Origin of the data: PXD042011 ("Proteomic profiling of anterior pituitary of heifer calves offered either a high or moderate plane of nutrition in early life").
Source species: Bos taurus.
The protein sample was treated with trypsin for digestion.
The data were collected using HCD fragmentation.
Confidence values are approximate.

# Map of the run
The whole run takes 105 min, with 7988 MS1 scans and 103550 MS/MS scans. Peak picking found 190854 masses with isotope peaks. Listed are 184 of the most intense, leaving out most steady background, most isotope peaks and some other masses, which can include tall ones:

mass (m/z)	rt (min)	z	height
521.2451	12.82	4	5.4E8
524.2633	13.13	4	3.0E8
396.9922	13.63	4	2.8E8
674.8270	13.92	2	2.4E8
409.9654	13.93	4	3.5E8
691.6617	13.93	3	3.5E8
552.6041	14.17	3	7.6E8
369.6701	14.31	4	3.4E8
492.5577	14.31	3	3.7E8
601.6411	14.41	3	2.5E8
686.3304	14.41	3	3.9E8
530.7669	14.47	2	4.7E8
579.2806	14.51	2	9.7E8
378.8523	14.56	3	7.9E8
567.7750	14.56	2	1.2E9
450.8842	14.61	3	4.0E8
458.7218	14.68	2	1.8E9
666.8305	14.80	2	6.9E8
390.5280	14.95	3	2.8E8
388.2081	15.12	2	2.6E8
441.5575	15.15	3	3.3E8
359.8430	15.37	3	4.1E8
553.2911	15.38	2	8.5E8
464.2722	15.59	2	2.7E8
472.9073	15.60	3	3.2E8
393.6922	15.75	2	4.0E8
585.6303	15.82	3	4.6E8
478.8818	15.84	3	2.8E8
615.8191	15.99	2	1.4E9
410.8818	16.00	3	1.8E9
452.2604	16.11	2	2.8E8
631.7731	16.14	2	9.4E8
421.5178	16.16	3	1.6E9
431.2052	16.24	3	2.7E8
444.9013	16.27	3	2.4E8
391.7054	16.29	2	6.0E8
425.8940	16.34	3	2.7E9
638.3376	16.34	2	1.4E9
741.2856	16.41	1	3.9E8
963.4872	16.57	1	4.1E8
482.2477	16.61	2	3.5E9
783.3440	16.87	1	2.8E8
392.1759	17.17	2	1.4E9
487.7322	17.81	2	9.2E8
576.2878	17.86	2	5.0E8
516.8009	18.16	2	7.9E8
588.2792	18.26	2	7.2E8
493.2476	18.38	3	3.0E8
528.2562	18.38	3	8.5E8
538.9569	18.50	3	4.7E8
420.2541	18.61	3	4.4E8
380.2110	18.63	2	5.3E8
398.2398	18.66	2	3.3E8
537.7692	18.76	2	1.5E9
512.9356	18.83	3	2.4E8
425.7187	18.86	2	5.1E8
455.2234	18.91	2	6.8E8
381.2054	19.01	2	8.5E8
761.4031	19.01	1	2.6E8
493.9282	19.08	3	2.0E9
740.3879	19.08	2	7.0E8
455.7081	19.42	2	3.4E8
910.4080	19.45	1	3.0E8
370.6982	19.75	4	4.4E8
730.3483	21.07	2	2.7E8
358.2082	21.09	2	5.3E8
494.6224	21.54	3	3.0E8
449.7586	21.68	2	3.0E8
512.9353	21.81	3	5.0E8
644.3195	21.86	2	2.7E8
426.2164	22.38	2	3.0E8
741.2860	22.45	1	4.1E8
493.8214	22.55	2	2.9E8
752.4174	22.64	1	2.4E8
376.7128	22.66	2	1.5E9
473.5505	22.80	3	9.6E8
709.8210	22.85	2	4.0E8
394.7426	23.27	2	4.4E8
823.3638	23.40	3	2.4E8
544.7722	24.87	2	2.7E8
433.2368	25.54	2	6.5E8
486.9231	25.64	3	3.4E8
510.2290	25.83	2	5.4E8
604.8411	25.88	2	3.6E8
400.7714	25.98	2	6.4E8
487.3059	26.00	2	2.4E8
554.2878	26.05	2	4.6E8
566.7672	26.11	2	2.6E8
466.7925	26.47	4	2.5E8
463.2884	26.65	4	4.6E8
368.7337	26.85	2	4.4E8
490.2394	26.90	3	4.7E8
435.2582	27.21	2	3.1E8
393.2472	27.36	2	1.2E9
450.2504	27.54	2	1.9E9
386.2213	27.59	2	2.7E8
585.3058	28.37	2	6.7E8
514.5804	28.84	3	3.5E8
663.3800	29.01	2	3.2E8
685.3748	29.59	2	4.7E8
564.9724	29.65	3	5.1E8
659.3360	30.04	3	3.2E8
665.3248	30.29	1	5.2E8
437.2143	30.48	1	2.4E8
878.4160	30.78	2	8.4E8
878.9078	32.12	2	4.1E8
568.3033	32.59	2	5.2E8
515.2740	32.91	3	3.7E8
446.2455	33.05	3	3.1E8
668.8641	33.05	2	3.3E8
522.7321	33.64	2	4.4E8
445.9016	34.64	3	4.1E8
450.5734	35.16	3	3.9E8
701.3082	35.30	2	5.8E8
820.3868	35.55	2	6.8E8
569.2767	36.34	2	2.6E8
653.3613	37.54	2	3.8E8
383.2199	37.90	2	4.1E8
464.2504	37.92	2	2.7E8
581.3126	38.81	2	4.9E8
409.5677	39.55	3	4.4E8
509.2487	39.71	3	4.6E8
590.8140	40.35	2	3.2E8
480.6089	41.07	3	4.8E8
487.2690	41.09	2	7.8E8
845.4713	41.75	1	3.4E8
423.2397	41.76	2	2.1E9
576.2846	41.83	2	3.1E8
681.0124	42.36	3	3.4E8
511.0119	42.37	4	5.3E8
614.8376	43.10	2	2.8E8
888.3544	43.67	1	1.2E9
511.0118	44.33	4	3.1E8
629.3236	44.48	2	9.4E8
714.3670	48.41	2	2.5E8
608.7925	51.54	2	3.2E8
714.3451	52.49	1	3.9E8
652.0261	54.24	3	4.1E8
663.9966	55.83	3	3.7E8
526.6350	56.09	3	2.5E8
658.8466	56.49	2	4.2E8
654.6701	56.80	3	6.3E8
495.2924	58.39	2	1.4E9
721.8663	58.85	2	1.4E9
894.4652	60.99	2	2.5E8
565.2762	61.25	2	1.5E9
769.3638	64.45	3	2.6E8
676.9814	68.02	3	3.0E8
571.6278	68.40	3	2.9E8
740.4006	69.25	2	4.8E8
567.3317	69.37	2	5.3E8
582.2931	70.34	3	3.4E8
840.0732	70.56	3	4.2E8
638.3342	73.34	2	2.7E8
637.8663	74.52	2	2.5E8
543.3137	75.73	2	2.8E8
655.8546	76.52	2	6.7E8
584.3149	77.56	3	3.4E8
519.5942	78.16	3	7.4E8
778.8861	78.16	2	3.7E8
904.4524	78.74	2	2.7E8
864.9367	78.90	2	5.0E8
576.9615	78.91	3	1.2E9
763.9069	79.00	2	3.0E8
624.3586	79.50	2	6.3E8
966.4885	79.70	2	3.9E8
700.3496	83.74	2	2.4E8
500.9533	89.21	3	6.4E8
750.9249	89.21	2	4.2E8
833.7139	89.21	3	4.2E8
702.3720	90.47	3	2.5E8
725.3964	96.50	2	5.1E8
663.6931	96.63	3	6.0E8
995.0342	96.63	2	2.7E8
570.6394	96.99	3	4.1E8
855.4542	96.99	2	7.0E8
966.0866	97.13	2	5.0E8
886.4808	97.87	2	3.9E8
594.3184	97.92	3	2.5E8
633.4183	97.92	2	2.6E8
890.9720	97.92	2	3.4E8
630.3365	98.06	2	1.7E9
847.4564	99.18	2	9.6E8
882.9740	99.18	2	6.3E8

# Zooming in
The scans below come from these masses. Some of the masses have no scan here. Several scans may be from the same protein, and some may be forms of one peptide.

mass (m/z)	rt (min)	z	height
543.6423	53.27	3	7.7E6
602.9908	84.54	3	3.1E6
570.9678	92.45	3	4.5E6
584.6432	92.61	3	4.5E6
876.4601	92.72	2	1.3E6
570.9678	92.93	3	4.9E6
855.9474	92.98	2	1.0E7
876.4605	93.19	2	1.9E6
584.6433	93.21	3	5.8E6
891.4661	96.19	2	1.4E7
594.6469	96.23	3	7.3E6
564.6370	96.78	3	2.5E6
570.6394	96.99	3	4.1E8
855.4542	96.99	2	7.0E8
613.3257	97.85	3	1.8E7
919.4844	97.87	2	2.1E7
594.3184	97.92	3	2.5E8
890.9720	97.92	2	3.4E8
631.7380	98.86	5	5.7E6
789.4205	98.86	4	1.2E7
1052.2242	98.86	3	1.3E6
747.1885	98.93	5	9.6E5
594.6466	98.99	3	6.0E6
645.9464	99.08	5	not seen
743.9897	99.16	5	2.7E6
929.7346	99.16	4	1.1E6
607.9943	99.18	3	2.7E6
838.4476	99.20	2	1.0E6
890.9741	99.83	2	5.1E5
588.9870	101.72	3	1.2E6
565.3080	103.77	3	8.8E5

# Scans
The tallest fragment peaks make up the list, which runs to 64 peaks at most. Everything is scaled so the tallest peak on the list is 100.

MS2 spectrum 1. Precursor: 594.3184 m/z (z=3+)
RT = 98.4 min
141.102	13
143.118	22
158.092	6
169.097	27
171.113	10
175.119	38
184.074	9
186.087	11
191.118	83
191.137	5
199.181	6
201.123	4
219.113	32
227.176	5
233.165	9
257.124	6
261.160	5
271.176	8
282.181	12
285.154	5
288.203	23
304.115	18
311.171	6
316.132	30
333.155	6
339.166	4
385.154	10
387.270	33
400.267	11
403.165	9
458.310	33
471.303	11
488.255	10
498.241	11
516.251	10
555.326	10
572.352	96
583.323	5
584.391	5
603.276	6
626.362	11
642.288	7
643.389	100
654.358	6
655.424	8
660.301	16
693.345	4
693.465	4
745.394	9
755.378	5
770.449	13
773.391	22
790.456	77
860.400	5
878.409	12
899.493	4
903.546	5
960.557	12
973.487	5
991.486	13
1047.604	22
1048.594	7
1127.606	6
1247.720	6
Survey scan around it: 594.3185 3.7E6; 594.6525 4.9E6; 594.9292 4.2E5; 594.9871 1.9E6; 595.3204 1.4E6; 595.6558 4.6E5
Assigned peaks: 141.10 = internal PA-CO, 143.12 = internal GL-CO, 158.09 = y1-NH3+, 169.10 = internal PA, 171.11 = internal GL, 175.12 = y1+, 186.09 = internal AN, 191.12 = a2+, 201.12 = internal SL, 219.11 = b2+, 233.17 = internal LF-CO, 257.12 = internal ANA, 261.16 = internal LF, 271.18 = y2-NH3+, 285.15 = internal NAV, 288.20 = y2+, 316.13 = internal PAM[Oxidation], 333.16 = internal FAN, 387.27 = y3+, 403.17 = internal PAM[Oxidation]S, 458.31 = y4+, 516.25 = internal PAM[Oxidation]SL, 555.33 = y5-NH3+, 572.35 = y5+, 626.36 = y6-NH3+, 643.39 = y6+, 790.46 = y7+, 860.40 = b9-H2O+, 878.41 = b9+, 903.55 = y8+, 960.56 = y9+, 973.49 = b10-H2O+, 991.49 = b10+, 1047.60 = y10+, 1247.72 = y12+
Plausible peptides:
#1 AFPAM[Oxidation]SLSGLFANAVLR - 0.99
From: Somatotropin (GH1, P01246)

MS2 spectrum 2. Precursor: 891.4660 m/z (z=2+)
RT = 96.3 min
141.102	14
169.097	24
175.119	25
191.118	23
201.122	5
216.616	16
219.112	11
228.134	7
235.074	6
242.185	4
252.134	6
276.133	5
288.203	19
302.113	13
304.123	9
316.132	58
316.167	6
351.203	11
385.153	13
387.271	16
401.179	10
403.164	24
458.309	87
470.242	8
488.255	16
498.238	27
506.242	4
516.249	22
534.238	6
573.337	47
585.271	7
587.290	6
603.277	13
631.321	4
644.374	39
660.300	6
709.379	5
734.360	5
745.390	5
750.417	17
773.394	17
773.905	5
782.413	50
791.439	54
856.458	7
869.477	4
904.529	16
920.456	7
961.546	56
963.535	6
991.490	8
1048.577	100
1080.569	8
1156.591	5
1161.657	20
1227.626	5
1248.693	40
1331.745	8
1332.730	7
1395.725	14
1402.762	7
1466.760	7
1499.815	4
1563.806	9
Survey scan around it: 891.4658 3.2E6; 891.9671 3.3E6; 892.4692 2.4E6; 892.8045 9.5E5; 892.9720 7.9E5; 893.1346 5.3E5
Against scan 1, this peptide measures about 0.98 Da heavier. Recurring here: that scan's b2+, b10+, y1+, y2+, y3+ and y4+. Moved by the same mass: that scan's y5+ to 573.34, y6+ to 644.37, y7+ to 791.44, y8+ to 904.53, y9+ to 961.55.
Assigned peaks: 141.10 = internal PA-CO, 169.10 = internal PA, 175.12 = y1+, 191.12 = a2+, 201.12 = internal SL, 219.11 = b2+, 235.07 = internal M[Oxidation]S, 288.20 = y2+, 316.13 = internal PAM[Oxidation], 316.17 = b3+, 387.27 = y3+, 403.16 = internal PAM[Oxidation]S, 458.31 = y4+, 470.24 = b5-CH4SO+, 506.24 = a5+, 516.25 = internal PAM[Oxidation]SL, 534.24 = b5+, 573.34 = y5+, 603.28 = internal PAM[Oxidation]SLS, 644.37 = y6+, 734.36 = b7+, 750.42 = y15-CH4SO++, 773.91 = y15-NH3++, 782.41 = y15++, 791.44 = y7+, 904.53 = y8+, 961.55 = y9+, 991.49 = b10+, 1048.58 = y10+, 1161.66 = y11+, 1248.69 = y12+, 1395.73 = y13+, 1402.76 = y14-CH4SO+, 1466.76 = y14+, 1499.82 = y15-CH4SO+, 1563.81 = y15+
Plausible peptides:
#1 AFPAM[Oxidation]SLSGLFAN[Deamidated]AVLR - 0.99
From: Somatotropin (GH1, P01246)

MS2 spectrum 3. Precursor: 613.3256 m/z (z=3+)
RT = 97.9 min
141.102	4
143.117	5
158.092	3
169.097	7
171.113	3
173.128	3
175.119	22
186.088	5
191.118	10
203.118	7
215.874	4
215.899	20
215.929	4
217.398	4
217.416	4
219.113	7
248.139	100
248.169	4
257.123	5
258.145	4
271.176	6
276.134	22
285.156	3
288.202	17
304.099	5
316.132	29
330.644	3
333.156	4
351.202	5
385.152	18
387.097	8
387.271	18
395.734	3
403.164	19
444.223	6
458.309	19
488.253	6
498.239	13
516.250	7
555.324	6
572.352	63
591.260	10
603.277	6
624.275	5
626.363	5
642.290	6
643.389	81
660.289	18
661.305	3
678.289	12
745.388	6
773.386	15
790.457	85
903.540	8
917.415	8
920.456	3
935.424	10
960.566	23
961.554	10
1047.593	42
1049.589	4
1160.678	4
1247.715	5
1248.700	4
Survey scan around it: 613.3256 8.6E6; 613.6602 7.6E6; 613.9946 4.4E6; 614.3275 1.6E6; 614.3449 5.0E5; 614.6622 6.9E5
Relative to scan 1, this peptide measures about 57.02 Da heavier. The peaks in common include scan 1's y4+, y5+, y6+, y7+, y8+, y9+, y10+ and y12+. Shifted by that mass: scan 1's b2+ to 276.13, b9+ to 935.42.
Assigned peaks: 141.10 = internal PA-CO, 143.12 = internal GL-CO, 158.09 = y1-NH3+, 169.10 = internal PA, 171.11 = internal GL, 175.12 = y1+, 186.09 = internal AN, 191.12 = internal FA-CO, 219.11 = internal FA, 248.14 = a2+, 257.12 = internal ANA, 258.15 = internal LSG, 271.18 = y2-NH3+, 276.13 = b2+, 285.16 = internal NAV, 288.20 = y2+, 316.13 = internal PAM[Oxidation], 333.16 = internal FAN, 387.27 = y3+, 395.73 = y7++, 403.16 = internal PAM[Oxidation]S, 444.22 = b4+, 458.31 = y4+, 516.25 = internal PAM[Oxidation]SL, 555.32 = y5-NH3+, 572.35 = y5+, 591.26 = b5+, 603.28 = internal PAM[Oxidation]SLS, 626.36 = y6-NH3+, 643.39 = y6+, 678.29 = b6+, 790.46 = y7+, 903.54 = y8+, 917.42 = b9-H2O+, 935.42 = b9+, 960.57 = y9+, 1047.59 = y10+, 1160.68 = y11+, 1247.72 = y12+
Plausible peptides:
#1 [Carbamidomethyl]-AFPAM[Oxidation]SLSGLFANAVLR - 0.65
#2 another sequence or form - 0.35
From: Somatotropin (GH1, P01246), if the peptide is right

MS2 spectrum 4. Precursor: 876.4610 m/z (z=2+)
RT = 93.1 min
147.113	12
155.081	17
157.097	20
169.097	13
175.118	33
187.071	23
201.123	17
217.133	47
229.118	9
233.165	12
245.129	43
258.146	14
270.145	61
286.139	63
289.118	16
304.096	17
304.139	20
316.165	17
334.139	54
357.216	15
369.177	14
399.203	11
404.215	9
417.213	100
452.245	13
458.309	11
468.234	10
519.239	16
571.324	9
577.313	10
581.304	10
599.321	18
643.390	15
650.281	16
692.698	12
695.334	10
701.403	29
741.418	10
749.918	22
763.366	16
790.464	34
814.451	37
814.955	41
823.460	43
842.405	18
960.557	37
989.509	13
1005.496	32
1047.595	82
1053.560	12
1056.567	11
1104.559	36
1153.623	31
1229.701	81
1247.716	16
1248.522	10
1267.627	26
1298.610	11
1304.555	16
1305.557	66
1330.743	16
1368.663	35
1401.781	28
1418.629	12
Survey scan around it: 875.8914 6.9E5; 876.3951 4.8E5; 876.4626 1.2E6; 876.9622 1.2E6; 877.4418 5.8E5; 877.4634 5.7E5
Compared with scan 1, this peptide measures about 29.03 Da lighter. The peaks in common include scan 1's y1+, y4+, y6+, y7+, y9+, y10+ and y12+.
Assigned peaks: 175.12 = y1+, 458.31 = y4+, 643.39 = y6+, 790.46 = y7+, 960.56 = y9+, 1047.60 = y10+, 1229.70 = y12-H2O+, 1247.72 = y12+, 1330.74 = y13-CH4SO+, 1401.78 = y14-CH4SO+
Plausible peptides:
#1 [Acetyl]-FPAM[Oxidation]SLSGLFANAVLR - 0.90
From: Somatotropin (GH1, P01246)
Likely interfering peptide: VGEVTYVELLMDAEGK, charge 2, m/z 876.94; its peaks: 147.11 = y1+, 157.10 = b2+, 286.14 = b3+, 404.22 = y4+, 519.24 = y5+, 650.28 = y6+, 763.37 = y7+, 1005.50 = y9+, 1104.56 = y10+, 1267.63 = y11+

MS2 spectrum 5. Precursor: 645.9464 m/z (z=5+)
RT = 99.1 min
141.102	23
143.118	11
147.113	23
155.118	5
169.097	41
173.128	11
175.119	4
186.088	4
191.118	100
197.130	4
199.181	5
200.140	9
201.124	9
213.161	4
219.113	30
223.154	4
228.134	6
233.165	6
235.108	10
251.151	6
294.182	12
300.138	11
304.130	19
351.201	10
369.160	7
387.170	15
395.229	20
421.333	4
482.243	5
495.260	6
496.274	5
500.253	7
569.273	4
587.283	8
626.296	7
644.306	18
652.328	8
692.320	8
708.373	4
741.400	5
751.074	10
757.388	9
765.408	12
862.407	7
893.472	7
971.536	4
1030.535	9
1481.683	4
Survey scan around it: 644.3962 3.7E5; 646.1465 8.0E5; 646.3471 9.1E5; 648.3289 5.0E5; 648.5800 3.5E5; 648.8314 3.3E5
Assigned peaks: 141.10 = internal PA-CO, 147.11 = y1+, 169.10 = internal PA, 173.13 = internal SL-CO, 186.09 = internal AN, 191.12 = a2+, 201.12 = internal SL, 213.16 = internal VL, 219.11 = b2+, 223.15 = internal HL-CO, 251.15 = internal HL, 294.18 = y2+, 300.14 = internal PAM, 387.17 = internal PAMS, 395.23 = y3+, 500.25 = internal PAMSL, 587.28 = internal PAMSLS, 652.33 = y6+, 751.07 = y20+++, 765.41 = y7+, 862.41 = b9+, 893.47 = y8+, 1030.54 = y9+
Plausible peptides:
#1 AFPAMSLSGLFANAVLRAQHLHQLAADTFK - 0.90
From: Somatotropin (GH1, P01246)

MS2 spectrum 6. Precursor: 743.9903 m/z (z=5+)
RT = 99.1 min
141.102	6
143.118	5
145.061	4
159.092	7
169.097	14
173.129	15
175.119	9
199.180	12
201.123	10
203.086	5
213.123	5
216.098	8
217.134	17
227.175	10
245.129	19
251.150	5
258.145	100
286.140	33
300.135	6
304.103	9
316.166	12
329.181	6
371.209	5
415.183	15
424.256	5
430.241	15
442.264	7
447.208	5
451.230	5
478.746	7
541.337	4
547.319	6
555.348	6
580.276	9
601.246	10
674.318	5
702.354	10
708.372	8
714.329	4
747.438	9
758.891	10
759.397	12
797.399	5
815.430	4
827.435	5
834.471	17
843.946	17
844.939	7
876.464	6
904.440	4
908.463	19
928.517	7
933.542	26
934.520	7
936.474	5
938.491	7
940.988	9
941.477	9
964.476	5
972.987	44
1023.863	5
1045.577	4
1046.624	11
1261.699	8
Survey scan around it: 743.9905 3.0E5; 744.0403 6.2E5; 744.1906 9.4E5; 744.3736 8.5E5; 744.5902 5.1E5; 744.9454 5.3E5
Assigned peaks: 175.12 = y1+, 217.13 = a2+, 245.13 = b2+, 316.17 = b3+, 447.21 = b4+, 451.23 = y3+, 478.75 = y7++, 580.28 = y4+, 708.37 = y5+, 827.44 = y21+++, 1023.86 = y27+++
Plausible peptides:
#1 FPAMSLSGLFANAVLRAQHLHQLAADTFKEFER - 0.90
From: Somatotropin (GH1, P01246)

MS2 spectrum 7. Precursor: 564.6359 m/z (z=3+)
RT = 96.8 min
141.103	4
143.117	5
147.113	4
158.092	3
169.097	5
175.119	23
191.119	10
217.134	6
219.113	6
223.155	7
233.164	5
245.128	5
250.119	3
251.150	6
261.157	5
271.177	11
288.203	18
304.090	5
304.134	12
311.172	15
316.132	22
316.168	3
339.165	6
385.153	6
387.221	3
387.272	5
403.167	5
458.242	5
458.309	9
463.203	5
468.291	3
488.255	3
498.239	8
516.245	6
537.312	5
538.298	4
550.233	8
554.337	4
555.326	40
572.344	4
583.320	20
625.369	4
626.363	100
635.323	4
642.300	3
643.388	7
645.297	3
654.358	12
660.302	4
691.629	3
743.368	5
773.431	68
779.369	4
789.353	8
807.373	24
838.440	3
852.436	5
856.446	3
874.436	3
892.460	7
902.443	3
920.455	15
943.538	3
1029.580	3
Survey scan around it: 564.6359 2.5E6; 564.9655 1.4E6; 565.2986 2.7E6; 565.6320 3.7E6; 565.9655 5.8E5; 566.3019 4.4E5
Assigned peaks: nothing assigned
Plausible peptides: none found

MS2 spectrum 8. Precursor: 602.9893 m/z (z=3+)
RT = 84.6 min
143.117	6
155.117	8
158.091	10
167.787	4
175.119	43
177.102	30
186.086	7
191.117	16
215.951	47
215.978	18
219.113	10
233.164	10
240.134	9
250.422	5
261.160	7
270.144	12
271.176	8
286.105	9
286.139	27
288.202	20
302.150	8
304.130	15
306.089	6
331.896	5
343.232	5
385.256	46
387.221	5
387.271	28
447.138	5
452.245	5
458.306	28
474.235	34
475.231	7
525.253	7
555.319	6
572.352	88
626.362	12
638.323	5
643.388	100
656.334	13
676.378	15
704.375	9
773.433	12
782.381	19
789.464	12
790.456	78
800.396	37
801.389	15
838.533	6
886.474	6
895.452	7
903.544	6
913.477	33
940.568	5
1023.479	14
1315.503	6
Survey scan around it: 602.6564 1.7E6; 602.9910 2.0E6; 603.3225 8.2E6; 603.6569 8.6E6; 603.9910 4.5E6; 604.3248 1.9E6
Compared with scan 1, the neutral mass is about 26.01 Da heavier. Shared peaks include scan 1's y1+, y2+, y3+, y4+, y5+, y6+, y7+ and y8+.
Assigned peaks: 158.09 = y1-NH3+, 175.12 = y1+, 186.09 = internal AN, 191.12 = internal FA-CO, 219.11 = internal FA, 233.16 = internal LF-CO, 261.16 = internal LF, 271.18 = y2-NH3+, 288.20 = y2+, 387.22 = y7-NH3++, 387.27 = y3+, 458.31 = y4+, 555.32 = y5-NH3+, 572.35 = y5+, 626.36 = y6-NH3+, 643.39 = y6+, 773.43 = y7-NH3+, 790.46 = y7+, 903.54 = y8+
Plausible peptides:
#1 [Acetyl]-AFPAMSLSGLFANAVLR - 0.99
From: Somatotropin (GH1, P01246)

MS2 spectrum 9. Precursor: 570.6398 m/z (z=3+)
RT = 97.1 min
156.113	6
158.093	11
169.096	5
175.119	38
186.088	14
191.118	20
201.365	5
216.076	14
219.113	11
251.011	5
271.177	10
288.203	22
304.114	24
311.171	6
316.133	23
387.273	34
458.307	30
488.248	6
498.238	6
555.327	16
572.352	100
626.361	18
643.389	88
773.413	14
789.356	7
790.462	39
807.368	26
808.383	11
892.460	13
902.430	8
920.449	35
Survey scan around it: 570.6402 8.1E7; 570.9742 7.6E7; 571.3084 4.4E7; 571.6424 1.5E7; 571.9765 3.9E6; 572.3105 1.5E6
Relative to scan 4, the neutral mass is about 42.01 Da lighter. Recurring here: scan 4's y1+, y4+, y6+ and y7+.
Assigned peaks: 158.09 = y1-NH3+, 169.10 = internal PA, 175.12 = y1+, 186.09 = internal AN, 191.12 = internal FA-CO, 219.11 = internal FA, 271.18 = y2-NH3+, 288.20 = y2+, 316.13 = internal PAM[Oxidation], 387.27 = y3+, 458.31 = y4+, 555.33 = y5-NH3+, 572.35 = y5+, 626.36 = y6-NH3+, 643.39 = y6+, 773.41 = y15-NH3++, 789.36 = b8-H2O+, 790.46 = y7+, 807.37 = b8+, 892.46 = a9+, 902.43 = b9-H2O+, 920.45 = b9+
Plausible peptides:
#1 FPAM[Oxidation]SLSGLFANAVLR - 0.99
From: Somatotropin (GH1, P01246)

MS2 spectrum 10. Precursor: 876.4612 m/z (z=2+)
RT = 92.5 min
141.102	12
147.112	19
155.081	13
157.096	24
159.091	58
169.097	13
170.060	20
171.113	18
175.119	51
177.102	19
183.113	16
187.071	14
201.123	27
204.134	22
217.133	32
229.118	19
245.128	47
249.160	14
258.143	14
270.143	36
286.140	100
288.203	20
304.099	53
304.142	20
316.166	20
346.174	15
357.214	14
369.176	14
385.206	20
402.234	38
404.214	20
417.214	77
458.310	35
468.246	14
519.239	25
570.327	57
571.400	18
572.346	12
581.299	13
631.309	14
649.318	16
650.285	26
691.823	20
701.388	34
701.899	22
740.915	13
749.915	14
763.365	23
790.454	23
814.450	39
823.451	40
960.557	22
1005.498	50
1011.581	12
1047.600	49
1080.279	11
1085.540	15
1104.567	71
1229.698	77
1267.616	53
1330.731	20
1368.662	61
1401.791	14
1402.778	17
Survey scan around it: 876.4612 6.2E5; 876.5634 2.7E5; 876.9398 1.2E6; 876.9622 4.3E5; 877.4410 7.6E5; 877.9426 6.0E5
Same precursor as scan 4. Recurring here: scan 4's y1+, y4+, y7+, y9+ and y10+.
Assigned peaks: 175.12 = y1+, 288.20 = y2+, 458.31 = y4+, 572.35 = y5+, 790.45 = y7+, 960.56 = y9+, 1047.60 = y10+, 1229.70 = y12-H2O+, 1401.79 = y14-CH4SO+
Plausible peptides:
#1 [Acetyl]-FPAM[Oxidation]SLSGLFANAVLR - 0.90
From: Somatotropin (GH1, P01246)
Likely interfering peptide: VGEVTYVELLMDAEGK, charge 2, m/z 876.94; its peaks: 147.11 = y1+, 157.10 = b2+, 204.13 = y2+, 286.14 = b3+, 385.21 = b4+, 404.21 = y4+, 519.24 = y5+, 649.32 = b6+, 650.29 = y6+, 763.37 = y7+, 1005.50 = y9+, 1104.57 = y10+, 1267.62 = y11+, 1368.66 = y12+

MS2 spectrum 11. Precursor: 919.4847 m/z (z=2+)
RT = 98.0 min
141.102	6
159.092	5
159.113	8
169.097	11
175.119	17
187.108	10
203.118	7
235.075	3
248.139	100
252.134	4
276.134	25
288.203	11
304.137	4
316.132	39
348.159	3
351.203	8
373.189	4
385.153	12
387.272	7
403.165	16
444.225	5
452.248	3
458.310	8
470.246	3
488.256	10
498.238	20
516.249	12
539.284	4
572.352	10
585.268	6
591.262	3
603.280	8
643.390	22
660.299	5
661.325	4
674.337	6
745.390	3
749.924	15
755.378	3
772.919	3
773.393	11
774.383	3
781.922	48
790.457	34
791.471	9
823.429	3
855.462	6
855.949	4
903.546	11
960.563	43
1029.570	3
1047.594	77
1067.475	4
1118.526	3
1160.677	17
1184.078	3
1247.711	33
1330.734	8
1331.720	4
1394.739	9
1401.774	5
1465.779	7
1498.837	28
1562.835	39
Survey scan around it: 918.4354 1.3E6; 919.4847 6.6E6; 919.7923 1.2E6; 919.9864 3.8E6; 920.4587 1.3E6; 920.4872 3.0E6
Relative to scan 1, the neutral mass is about 57.02 Da heavier. The peaks in common include scan 1's y4+, y5+, y6+, y7+, y8+, y9+, y10+ and y12+. Shifted by that mass: scan 1's b2+ to 276.13.
Assigned peaks: 141.10 = internal PA-CO, 169.10 = internal PA, 175.12 = y1+, 235.08 = internal M[Oxidation]S, 248.14 = a2+, 276.13 = b2+, 288.20 = y2+, 316.13 = internal PAM[Oxidation], 348.16 = internal M[Oxidation]SL, 373.19 = b3+, 387.27 = y3+, 403.17 = internal PAM[Oxidation]S, 444.23 = b4+, 458.31 = y4+, 516.25 = internal PAM[Oxidation]SL, 572.35 = y5+, 591.26 = b5+, 603.28 = internal PAM[Oxidation]SLS, 643.39 = y6+, 749.92 = y15-CH4SO++, 772.92 = y15-H2O++, 781.92 = y15++, 790.46 = y7+, 855.46 = y16++, 903.55 = y8+, 960.56 = y9+, 1047.59 = y10+, 1160.68 = y11+, 1247.71 = y12+, 1394.74 = y13+, 1465.78 = y14+, 1498.84 = y15-CH4SO+, 1562.84 = y15+
Plausible peptides:
#1 [Carbamidomethyl]-AFPAM[Oxidation]SLSGLFANAVLR - 0.80
#2 another sequence or form - 0.20
From: Somatotropin (GH1, P01246), if the peptide is right

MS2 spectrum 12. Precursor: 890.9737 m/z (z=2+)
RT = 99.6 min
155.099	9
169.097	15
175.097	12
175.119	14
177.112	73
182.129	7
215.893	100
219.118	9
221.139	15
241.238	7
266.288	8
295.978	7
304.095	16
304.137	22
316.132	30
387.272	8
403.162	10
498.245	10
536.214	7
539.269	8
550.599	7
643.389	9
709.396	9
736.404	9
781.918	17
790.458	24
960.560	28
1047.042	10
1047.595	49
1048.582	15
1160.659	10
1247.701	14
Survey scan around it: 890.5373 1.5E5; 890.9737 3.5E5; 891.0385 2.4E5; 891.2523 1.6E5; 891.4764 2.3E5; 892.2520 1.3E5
The same neutral mass as scan 1, in a different charge state. Shared peaks include that scan's y1+, y3+, y6+, y7+, y9+, y10+ and y12+.
Assigned peaks: 175.12 = y1+, 316.13 = internal PAM[Oxidation], 387.27 = y3+, 403.16 = internal PAM[Oxidation]S, 643.39 = y6+, 781.92 = y15++, 790.46 = y7+, 960.56 = y9+, 1047.60 = y10+, 1247.70 = y12+
Plausible peptides:
#1 AFPAM[Oxidation]SLSGLFANAVLR - 0.99
From: Somatotropin (GH1, P01246)

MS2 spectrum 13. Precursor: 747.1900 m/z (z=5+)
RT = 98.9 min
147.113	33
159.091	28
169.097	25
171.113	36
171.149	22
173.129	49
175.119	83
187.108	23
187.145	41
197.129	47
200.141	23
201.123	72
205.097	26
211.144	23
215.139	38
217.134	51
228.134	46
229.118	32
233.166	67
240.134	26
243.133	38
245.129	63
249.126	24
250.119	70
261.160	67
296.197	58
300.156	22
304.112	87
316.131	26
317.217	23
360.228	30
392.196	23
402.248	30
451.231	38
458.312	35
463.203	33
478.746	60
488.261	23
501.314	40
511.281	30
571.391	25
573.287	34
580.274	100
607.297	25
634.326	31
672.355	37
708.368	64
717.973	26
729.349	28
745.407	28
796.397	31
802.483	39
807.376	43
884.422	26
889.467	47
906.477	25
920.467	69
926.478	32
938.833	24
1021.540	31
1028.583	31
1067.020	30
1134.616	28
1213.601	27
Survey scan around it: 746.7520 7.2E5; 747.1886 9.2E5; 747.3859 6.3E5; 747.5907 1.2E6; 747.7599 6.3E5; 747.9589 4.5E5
Compared with scan 6, the neutral mass is about 16.00 Da heavier. The peaks in common include that scan's b2+, y1+, y3+, y4+, y5+ and y7++. Shifted by that mass: scan 6's b4+ to 463.20.
Assigned peaks: 175.12 = y1+, 217.13 = a2+, 245.13 = b2+, 316.13 = internal PAM[Oxidation], 451.23 = y3+, 463.20 = b4+, 478.75 = y7++, 580.27 = y4+, 607.30 = y10++, 708.37 = y5+, 796.40 = y13++, 807.38 = b8+
Plausible peptides:
#1 FPAM[Oxidation]SLSGLFANAVLRAQHLHQLAADTFKEFER - 0.90
From: Somatotropin (GH1, P01246)

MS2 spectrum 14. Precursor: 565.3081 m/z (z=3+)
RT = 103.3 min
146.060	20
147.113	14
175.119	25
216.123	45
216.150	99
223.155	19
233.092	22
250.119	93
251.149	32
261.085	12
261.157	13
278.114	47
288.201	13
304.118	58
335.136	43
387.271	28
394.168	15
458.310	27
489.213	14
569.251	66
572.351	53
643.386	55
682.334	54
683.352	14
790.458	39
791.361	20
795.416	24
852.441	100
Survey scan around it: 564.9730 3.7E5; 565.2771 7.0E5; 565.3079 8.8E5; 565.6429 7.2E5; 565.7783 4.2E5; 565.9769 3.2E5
Compared with scan 9, the neutral mass is about 16.00 Da lighter. Shared peaks include that scan's y1+, y2+, y3+, y4+, y5+, y6+ and y7+. Shifted by that mass: that scan's b8+ to 791.36.
Assigned peaks: 175.12 = y1+, 288.20 = y2+, 387.27 = y3+, 458.31 = y4+, 572.35 = y5+, 643.39 = y6+, 790.46 = y7+, 791.36 = b8+
Plausible peptides:
#1 FPAMSLSGLFANAVLR - 0.99
From: Somatotropin (GH1, P01246)
Likely interfering peptide: NYGLLSC[Carbamidomethyl]FR, charge 2, m/z 565.28; its peaks: 278.11 = b2+, 335.14 = b3+, 569.25 = y4+, 682.33 = y5+, 795.42 = y6+, 852.44 = y7+

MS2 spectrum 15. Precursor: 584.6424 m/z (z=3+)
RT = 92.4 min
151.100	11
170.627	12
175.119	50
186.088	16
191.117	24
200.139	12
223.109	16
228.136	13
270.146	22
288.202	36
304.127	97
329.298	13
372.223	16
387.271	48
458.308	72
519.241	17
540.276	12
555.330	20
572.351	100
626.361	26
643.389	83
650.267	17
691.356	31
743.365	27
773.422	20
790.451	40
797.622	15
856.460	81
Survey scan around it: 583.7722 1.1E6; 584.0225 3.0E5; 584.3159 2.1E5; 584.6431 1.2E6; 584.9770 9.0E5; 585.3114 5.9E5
The same neutral mass as scan 4, in a different charge state. Shared peaks include scan 4's y1+, y4+, y6+ and y7+.
Assigned peaks: 175.12 = y1+, 186.09 = internal AN, 288.20 = y2+, 387.27 = y3+, 458.31 = y4+, 555.33 = y5-NH3+, 572.35 = y5+, 626.36 = y6-NH3+, 643.39 = y6+, 773.42 = y7-NH3+, 790.45 = y7+
Plausible peptides:
#1 [Acetyl]-FPAM[Oxidation]SLSGLFANAVLR - 0.90
From: Somatotropin (GH1, P01246)

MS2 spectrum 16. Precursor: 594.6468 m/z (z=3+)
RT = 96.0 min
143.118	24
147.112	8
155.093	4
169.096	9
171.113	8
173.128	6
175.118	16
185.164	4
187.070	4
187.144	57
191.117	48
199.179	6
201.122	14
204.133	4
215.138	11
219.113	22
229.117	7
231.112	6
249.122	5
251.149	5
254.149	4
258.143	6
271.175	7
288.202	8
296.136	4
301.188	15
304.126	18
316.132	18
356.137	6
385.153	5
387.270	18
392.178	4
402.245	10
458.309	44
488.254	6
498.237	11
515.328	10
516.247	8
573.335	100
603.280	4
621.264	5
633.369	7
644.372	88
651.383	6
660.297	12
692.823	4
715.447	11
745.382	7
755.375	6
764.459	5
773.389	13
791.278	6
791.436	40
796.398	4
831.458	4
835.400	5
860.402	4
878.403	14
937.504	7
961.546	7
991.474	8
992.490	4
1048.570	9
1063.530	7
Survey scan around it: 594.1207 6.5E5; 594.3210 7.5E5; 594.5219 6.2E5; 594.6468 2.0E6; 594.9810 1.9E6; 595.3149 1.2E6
The same neutral mass as scan 2, in a different charge state and at about the same time. Shared peaks include that scan's y2+, y3+, y4+, y5+, y6+, y7+, y9+ and y10+.
Assigned peaks: 143.12 = internal GL-CO, 169.10 = internal PA, 171.11 = internal GL, 173.13 = internal SL-CO, 175.12 = y1+, 187.07 = internal AN[Deamidated], 191.12 = a2+, 201.12 = internal SL, 219.11 = b2+, 258.14 = internal LSG, 271.18 = y2-NH3+, 288.20 = y2+, 316.13 = internal PAM[Oxidation], 387.27 = y3+, 458.31 = y4+, 516.25 = internal PAM[Oxidation]SL, 573.34 = y5+, 603.28 = internal PAM[Oxidation]SLS, 621.26 = b6+, 644.37 = y6+, 791.44 = y7+, 860.40 = b9-H2O+, 878.40 = b9+, 961.55 = y9+, 991.47 = b10+, 1048.57 = y10+
Plausible peptides:
#1 AFPAM[Oxidation]SLSGLFAN[Deamidated]AVLR - 0.60
#2 AFP[Oxidation]AMSLSGLFAN[Deamidated]AVLR - 0.35
From: Somatotropin (GH1, P01246)

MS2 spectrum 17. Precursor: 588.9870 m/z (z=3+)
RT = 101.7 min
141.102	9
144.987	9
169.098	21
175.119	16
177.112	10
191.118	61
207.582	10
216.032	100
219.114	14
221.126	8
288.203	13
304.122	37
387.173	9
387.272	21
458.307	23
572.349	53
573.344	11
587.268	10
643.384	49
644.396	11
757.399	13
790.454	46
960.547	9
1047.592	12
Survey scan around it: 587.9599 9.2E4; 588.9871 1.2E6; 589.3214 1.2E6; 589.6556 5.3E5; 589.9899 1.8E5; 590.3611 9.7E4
Against scan 12, the neutral mass is about 15.99 Da lighter. Shared peaks include that scan's y1+, y3+, y6+, y7+, y9+ and y10+.
Assigned peaks: 141.10 = internal PA-CO, 169.10 = internal PA, 175.12 = y1+, 191.12 = a2+, 219.11 = b2+, 288.20 = y2+, 387.27 = y3+, 458.31 = y4+, 572.35 = y5+, 587.27 = b6-H2O+, 643.38 = y6+, 790.45 = y7+, 960.55 = y9+, 1047.59 = y10+
Plausible peptides:
#1 AFPAMSLSGLFANAVLR - 0.99
From: Somatotropin (GH1, P01246)

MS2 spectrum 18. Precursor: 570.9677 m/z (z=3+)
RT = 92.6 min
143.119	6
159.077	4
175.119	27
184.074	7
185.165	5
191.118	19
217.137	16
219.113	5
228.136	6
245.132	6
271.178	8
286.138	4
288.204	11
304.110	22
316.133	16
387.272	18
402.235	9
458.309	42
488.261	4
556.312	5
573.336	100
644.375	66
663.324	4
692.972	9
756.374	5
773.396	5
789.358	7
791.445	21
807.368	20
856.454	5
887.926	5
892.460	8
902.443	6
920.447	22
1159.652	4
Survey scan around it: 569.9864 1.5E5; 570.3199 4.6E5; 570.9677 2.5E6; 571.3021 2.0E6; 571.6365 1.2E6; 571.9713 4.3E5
Relative to scan 9, the neutral mass is about 0.98 Da heavier. The peaks in common include scan 9's b8+, b9+, y1+, y2+, y3+ and y4+. Moved by the same mass: scan 9's y5+ to 573.34, y6+ to 644.38, y7+ to 791.45.
Assigned peaks: 175.12 = y1+, 191.12 = internal FA-CO, 217.14 = a2+, 219.11 = internal FA, 245.13 = b2+, 271.18 = y2-NH3+, 286.14 = internal N[Deamidated]AV, 288.20 = y2+, 316.13 = internal PAM[Oxidation], 387.27 = y3+, 458.31 = y4+, 556.31 = y5-NH3+, 573.34 = y5+, 644.38 = y6+, 663.32 = b6+, 789.36 = b8-H2O+, 791.45 = y7+, 807.37 = b8+, 856.45 = b9-CH4SO+, 892.46 = a9+, 902.44 = b9-H2O+, 920.45 = b9+
Plausible peptides:
#1 FPAM[Oxidation]SLSGLFAN[Deamidated]AVLR - 0.85
#2 FP[Oxidation]AMSLSGLFAN[Deamidated]AVLR - 0.10
From: Somatotropin (GH1, P01246)

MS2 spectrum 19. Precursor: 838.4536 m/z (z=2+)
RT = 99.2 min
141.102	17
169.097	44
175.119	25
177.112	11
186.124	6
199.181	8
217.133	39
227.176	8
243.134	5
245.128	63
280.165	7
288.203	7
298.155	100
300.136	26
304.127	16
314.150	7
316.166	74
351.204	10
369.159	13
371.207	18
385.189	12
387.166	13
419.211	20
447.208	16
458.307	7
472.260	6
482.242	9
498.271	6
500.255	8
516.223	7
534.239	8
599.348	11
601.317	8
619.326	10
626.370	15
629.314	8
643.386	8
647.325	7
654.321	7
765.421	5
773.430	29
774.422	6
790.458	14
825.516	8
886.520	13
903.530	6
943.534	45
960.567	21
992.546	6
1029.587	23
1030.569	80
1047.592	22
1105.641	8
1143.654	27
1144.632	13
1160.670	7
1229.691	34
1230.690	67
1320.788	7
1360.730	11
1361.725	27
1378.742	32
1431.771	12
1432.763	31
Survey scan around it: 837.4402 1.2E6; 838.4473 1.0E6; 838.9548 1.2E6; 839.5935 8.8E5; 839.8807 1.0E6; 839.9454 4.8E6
Against scan 14, the neutral mass is about 18.01 Da lighter. The peaks in common include scan 14's y1+, y2+, y4+, y6+ and y7+.
Assigned peaks: 141.10 = internal PA-CO, 169.10 = internal PA, 175.12 = y1+, 217.13 = a2+, 245.13 = b2+, 288.20 = y2+, 298.16 = b3-H2O+, 300.14 = internal PAM, 314.15 = internal MS[Dehydrated]L, 316.17 = b3+, 369.16 = internal PAMS[Dehydrated], 385.19 = internal AMS[Dehydrated]L, 419.21 = a4+, 447.21 = b4+, 458.31 = y4+, 482.24 = internal PAMS[Dehydrated]L, 516.22 = b5+, 601.32 = a6+, 626.37 = y6-NH3+, 629.31 = b6+, 643.39 = y6+, 773.43 = y7-NH3+, 790.46 = y7+, 886.52 = y8-NH3+, 903.53 = y8+, 943.53 = y9-NH3+, 960.57 = y9+, 1029.59 = y10-H2O+, 1030.57 = y10-NH3+, 1047.59 = y10+, 1143.65 = y11-NH3+, 1160.67 = y11+, 1229.69 = y12+, 1360.73 = y13+, 1431.77 = y14+
Plausible peptides:
#1 FPAMS[Dehydrated]LSGLFANAVLR - 0.60
#2 FPAMSLS[Dehydrated]GLFANAVLR - 0.30
From: Somatotropin (GH1, P01246)

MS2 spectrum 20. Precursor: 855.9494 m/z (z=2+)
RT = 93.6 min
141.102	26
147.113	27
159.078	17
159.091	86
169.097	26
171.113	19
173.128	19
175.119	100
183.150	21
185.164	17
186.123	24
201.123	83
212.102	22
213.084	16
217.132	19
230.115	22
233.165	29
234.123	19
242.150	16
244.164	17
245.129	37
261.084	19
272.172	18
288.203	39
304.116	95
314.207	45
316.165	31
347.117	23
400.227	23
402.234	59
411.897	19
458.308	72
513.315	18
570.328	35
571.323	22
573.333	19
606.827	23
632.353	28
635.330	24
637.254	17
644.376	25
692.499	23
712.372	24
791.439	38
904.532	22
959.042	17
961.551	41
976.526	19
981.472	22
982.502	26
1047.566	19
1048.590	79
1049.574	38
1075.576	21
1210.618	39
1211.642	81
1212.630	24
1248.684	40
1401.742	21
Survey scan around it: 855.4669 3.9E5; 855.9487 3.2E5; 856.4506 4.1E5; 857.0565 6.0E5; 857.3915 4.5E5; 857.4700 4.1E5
Same neutral mass as scan 18, in a different charge state. Recurring here: scan 18's b2+, y1+, y2+, y4+, y5+, y6+ and y7+.
Assigned peaks: 175.12 = y1+, 217.13 = a2+, 245.13 = b2+, 288.20 = y2+, 316.17 = b3+, 458.31 = y4+, 573.33 = y5+, 644.38 = y6+, 791.44 = y7+, 904.53 = y8+, 961.55 = y9+, 1048.59 = y10+, 1248.68 = y12+
Plausible peptides:
#1 FPAM[Oxidation]SLSGLFAN[Deamidated]AVLR - 0.99
From: Somatotropin (GH1, P01246)

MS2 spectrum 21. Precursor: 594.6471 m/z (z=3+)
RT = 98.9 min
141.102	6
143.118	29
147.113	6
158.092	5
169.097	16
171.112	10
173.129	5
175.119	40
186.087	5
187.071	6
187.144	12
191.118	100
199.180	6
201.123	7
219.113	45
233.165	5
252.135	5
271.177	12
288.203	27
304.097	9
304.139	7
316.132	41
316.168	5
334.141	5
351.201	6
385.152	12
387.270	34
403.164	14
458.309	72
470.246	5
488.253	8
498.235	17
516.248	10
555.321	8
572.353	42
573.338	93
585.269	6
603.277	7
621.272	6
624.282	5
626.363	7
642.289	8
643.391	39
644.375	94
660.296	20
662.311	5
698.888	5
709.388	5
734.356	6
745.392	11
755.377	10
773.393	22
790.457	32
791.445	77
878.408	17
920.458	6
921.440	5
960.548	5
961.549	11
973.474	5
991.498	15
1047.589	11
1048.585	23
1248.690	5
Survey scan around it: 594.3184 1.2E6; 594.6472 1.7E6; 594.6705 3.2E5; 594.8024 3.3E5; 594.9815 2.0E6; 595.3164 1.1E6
The same neutral mass as scan 2, at another charge, but 3 min later. The peaks in common include that scan's y3+, y4+, y5+, y6+, y7+, y9+, y10+ and y12+.
Assigned peaks: 141.10 = internal PA-CO, 143.12 = internal GL-CO, 158.09 = y1-NH3+, 169.10 = internal PA, 171.11 = internal GL, 173.13 = internal SL-CO, 175.12 = y1+, 187.07 = internal AN[Deamidated], 191.12 = a2+, 201.12 = internal SL, 219.11 = b2+, 271.18 = y2-NH3+, 288.20 = y2+, 316.13 = internal PAM[Oxidation], 316.17 = b3+, 334.14 = internal FAN[Deamidated], 387.27 = y3+, 403.16 = internal PAM[Oxidation]S, 458.31 = y4+, 516.25 = internal PAM[Oxidation]SL, 573.34 = y5+, 621.27 = b6+, 644.38 = y6+, 734.36 = b7+, 791.45 = y7+, 878.41 = b9+, 961.55 = y9+, 973.47 = b10-H2O+, 991.50 = b10+, 1048.59 = y10+, 1248.69 = y12+
Plausible peptides:
#1 AFPAM[Oxidation]SLSGLFAN[Deamidated]AVLR - 0.70
#2 AFP[Oxidation]AMSLSGLFAN[Deamidated]AVLR - 0.20
From: Somatotropin (GH1, P01246)

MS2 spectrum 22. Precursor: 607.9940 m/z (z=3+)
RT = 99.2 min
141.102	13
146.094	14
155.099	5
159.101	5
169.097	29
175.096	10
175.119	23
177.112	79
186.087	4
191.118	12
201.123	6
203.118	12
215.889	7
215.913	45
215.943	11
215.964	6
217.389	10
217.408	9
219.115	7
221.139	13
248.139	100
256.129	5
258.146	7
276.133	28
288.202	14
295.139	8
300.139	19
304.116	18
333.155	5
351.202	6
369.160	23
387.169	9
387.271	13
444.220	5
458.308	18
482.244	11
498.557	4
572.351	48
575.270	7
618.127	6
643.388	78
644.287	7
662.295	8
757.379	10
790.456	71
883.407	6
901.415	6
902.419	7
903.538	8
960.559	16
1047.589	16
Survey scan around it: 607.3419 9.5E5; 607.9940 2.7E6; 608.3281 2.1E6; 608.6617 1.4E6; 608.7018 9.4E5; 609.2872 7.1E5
Against scan 17, this peptide measures about 57.02 Da heavier. The peaks in common include scan 17's y2+, y3+, y4+, y5+, y6+, y7+, y9+ and y10+. Shifted by that mass: that scan's b2+ to 276.13.
Assigned peaks: 141.10 = internal PA-CO, 169.10 = internal PA, 175.12 = y1+, 186.09 = internal AN, 191.12 = internal FA-CO, 201.12 = internal SL, 219.12 = internal FA, 248.14 = a2+, 258.15 = internal LSG, 276.13 = b2+, 288.20 = y2+, 300.14 = internal PAM, 333.16 = internal FAN, 387.17 = internal PAMS, 387.27 = y3+, 444.22 = b4+, 458.31 = y4+, 572.35 = y5+, 643.39 = y6+, 644.29 = b6-H2O+, 662.30 = b6+, 790.46 = y7+, 901.42 = b9-H2O+, 902.42 = b9-H2O+ isotope, 903.54 = y8+, 960.56 = y9+, 1047.59 = y10+
Plausible peptides:
#1 [Carbamidomethyl]-AFPAMSLSGLFANAVLR - 0.65
#2 another sequence or form - 0.35
From: Somatotropin (GH1, P01246), if the peptide is right

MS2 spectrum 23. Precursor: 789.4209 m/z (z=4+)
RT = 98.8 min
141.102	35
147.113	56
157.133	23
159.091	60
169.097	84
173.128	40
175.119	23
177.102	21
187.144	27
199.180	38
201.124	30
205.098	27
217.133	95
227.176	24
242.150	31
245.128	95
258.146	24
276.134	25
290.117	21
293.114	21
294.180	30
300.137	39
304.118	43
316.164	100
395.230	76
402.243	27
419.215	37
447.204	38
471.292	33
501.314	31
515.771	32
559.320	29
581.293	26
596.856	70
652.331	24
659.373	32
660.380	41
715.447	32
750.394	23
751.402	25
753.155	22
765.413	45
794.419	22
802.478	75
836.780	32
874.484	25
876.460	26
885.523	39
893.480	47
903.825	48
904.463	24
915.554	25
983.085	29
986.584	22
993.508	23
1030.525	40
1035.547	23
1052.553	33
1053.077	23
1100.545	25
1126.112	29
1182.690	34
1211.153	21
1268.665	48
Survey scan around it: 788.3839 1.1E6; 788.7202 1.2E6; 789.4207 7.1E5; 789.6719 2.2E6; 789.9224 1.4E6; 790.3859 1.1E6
Relative to scan 5, this peptide measures about 71.04 Da lighter. Recurring here: scan 5's y1+, y2+, y3+, y6+, y7+, y8+ and y9+.
Assigned peaks: 147.11 = y1+, 217.13 = a2+, 245.13 = b2+, 258.15 = internal LSG, 290.12 = internal AMS, 294.18 = y2+, 300.14 = internal PAM, 316.16 = b3+, 395.23 = y3+, 447.20 = b4+, 515.77 = y9++, 581.29 = y5+, 652.33 = y6+, 765.41 = y7+, 836.78 = y23+++, 874.48 = y24+++, 876.46 = y8-NH3+, 893.48 = y8+, 904.46 = b9+, 1030.53 = y9+, 1126.11 = y20++, 1211.15 = y22++
Plausible peptides:
#1 FPAMSLSGLFANAVLRAQHLHQLAADTFK - 0.99
From: Somatotropin (GH1, P01246)

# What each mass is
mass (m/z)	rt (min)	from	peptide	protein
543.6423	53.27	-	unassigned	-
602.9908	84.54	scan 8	[Acetyl]-AFPAMSLSGLFANAVLR	GH1
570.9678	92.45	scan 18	FPAM[Oxidation]SLSGLFAN[Deamidated]AVLR (site uncertain)	GH1
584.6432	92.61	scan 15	[Acetyl]-FPAM[Oxidation]SLSGLFANAVLR	GH1
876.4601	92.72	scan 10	[Acetyl]-FPAM[Oxidation]SLSGLFANAVLR	GH1
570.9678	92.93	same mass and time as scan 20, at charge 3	FPAM[Oxidation]SLSGLFAN[Deamidated]AVLR	GH1
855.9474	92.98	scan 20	FPAM[Oxidation]SLSGLFAN[Deamidated]AVLR	GH1
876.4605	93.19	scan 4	[Acetyl]-FPAM[Oxidation]SLSGLFANAVLR	GH1
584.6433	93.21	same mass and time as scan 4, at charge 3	[Acetyl]-FPAM[Oxidation]SLSGLFANAVLR	GH1
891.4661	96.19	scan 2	AFPAM[Oxidation]SLSGLFAN[Deamidated]AVLR	GH1
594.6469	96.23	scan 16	AFPAM[Oxidation]SLSGLFAN[Deamidated]AVLR (site uncertain)	GH1
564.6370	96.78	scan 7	unassigned	-
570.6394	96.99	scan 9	FPAM[Oxidation]SLSGLFANAVLR	GH1
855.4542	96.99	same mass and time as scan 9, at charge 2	FPAM[Oxidation]SLSGLFANAVLR	GH1
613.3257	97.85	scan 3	[Carbamidomethyl]-AFPAM[Oxidation]SLSGLFANAVLR (uncertain)	GH1, if the peptide is right
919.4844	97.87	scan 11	[Carbamidomethyl]-AFPAM[Oxidation]SLSGLFANAVLR (uncertain)	GH1, if the peptide is right
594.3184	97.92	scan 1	AFPAM[Oxidation]SLSGLFANAVLR	GH1
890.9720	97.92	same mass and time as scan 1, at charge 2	AFPAM[Oxidation]SLSGLFANAVLR	GH1
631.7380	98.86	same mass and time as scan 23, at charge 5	FPAMSLSGLFANAVLRAQHLHQLAADTFK	GH1
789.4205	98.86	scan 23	FPAMSLSGLFANAVLRAQHLHQLAADTFK	GH1
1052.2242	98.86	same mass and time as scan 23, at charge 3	FPAMSLSGLFANAVLRAQHLHQLAADTFK	GH1
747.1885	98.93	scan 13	FPAM[Oxidation]SLSGLFANAVLRAQHLHQLAADTFKEFER	GH1
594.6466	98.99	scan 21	AFPAM[Oxidation]SLSGLFAN[Deamidated]AVLR (site uncertain)	GH1
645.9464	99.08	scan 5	AFPAMSLSGLFANAVLRAQHLHQLAADTFK	GH1
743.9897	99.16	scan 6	FPAMSLSGLFANAVLRAQHLHQLAADTFKEFER	GH1
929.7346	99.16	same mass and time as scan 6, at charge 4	FPAMSLSGLFANAVLRAQHLHQLAADTFKEFER	GH1
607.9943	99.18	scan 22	[Carbamidomethyl]-AFPAMSLSGLFANAVLR (uncertain)	GH1, if the peptide is right
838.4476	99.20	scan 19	FPAMS[Dehydrated]LSGLFANAVLR (site uncertain)	GH1
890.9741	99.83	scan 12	AFPAM[Oxidation]SLSGLFANAVLR	GH1
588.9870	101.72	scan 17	AFPAMSLSGLFANAVLR	GH1
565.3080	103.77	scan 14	FPAMSLSGLFANAVLR	GH1

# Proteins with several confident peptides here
- Scans 1, 2, 4, 5, 6, 8, 9, 10, 12, 13, 14, 15, 16, 17, 18, 19, 20, 21 and 23: 5 peptides of Somatotropin (GH1, P01246). These scans cover residues 27-60 of its 217 residues. Scans 3, 11 and 22 may belong here too.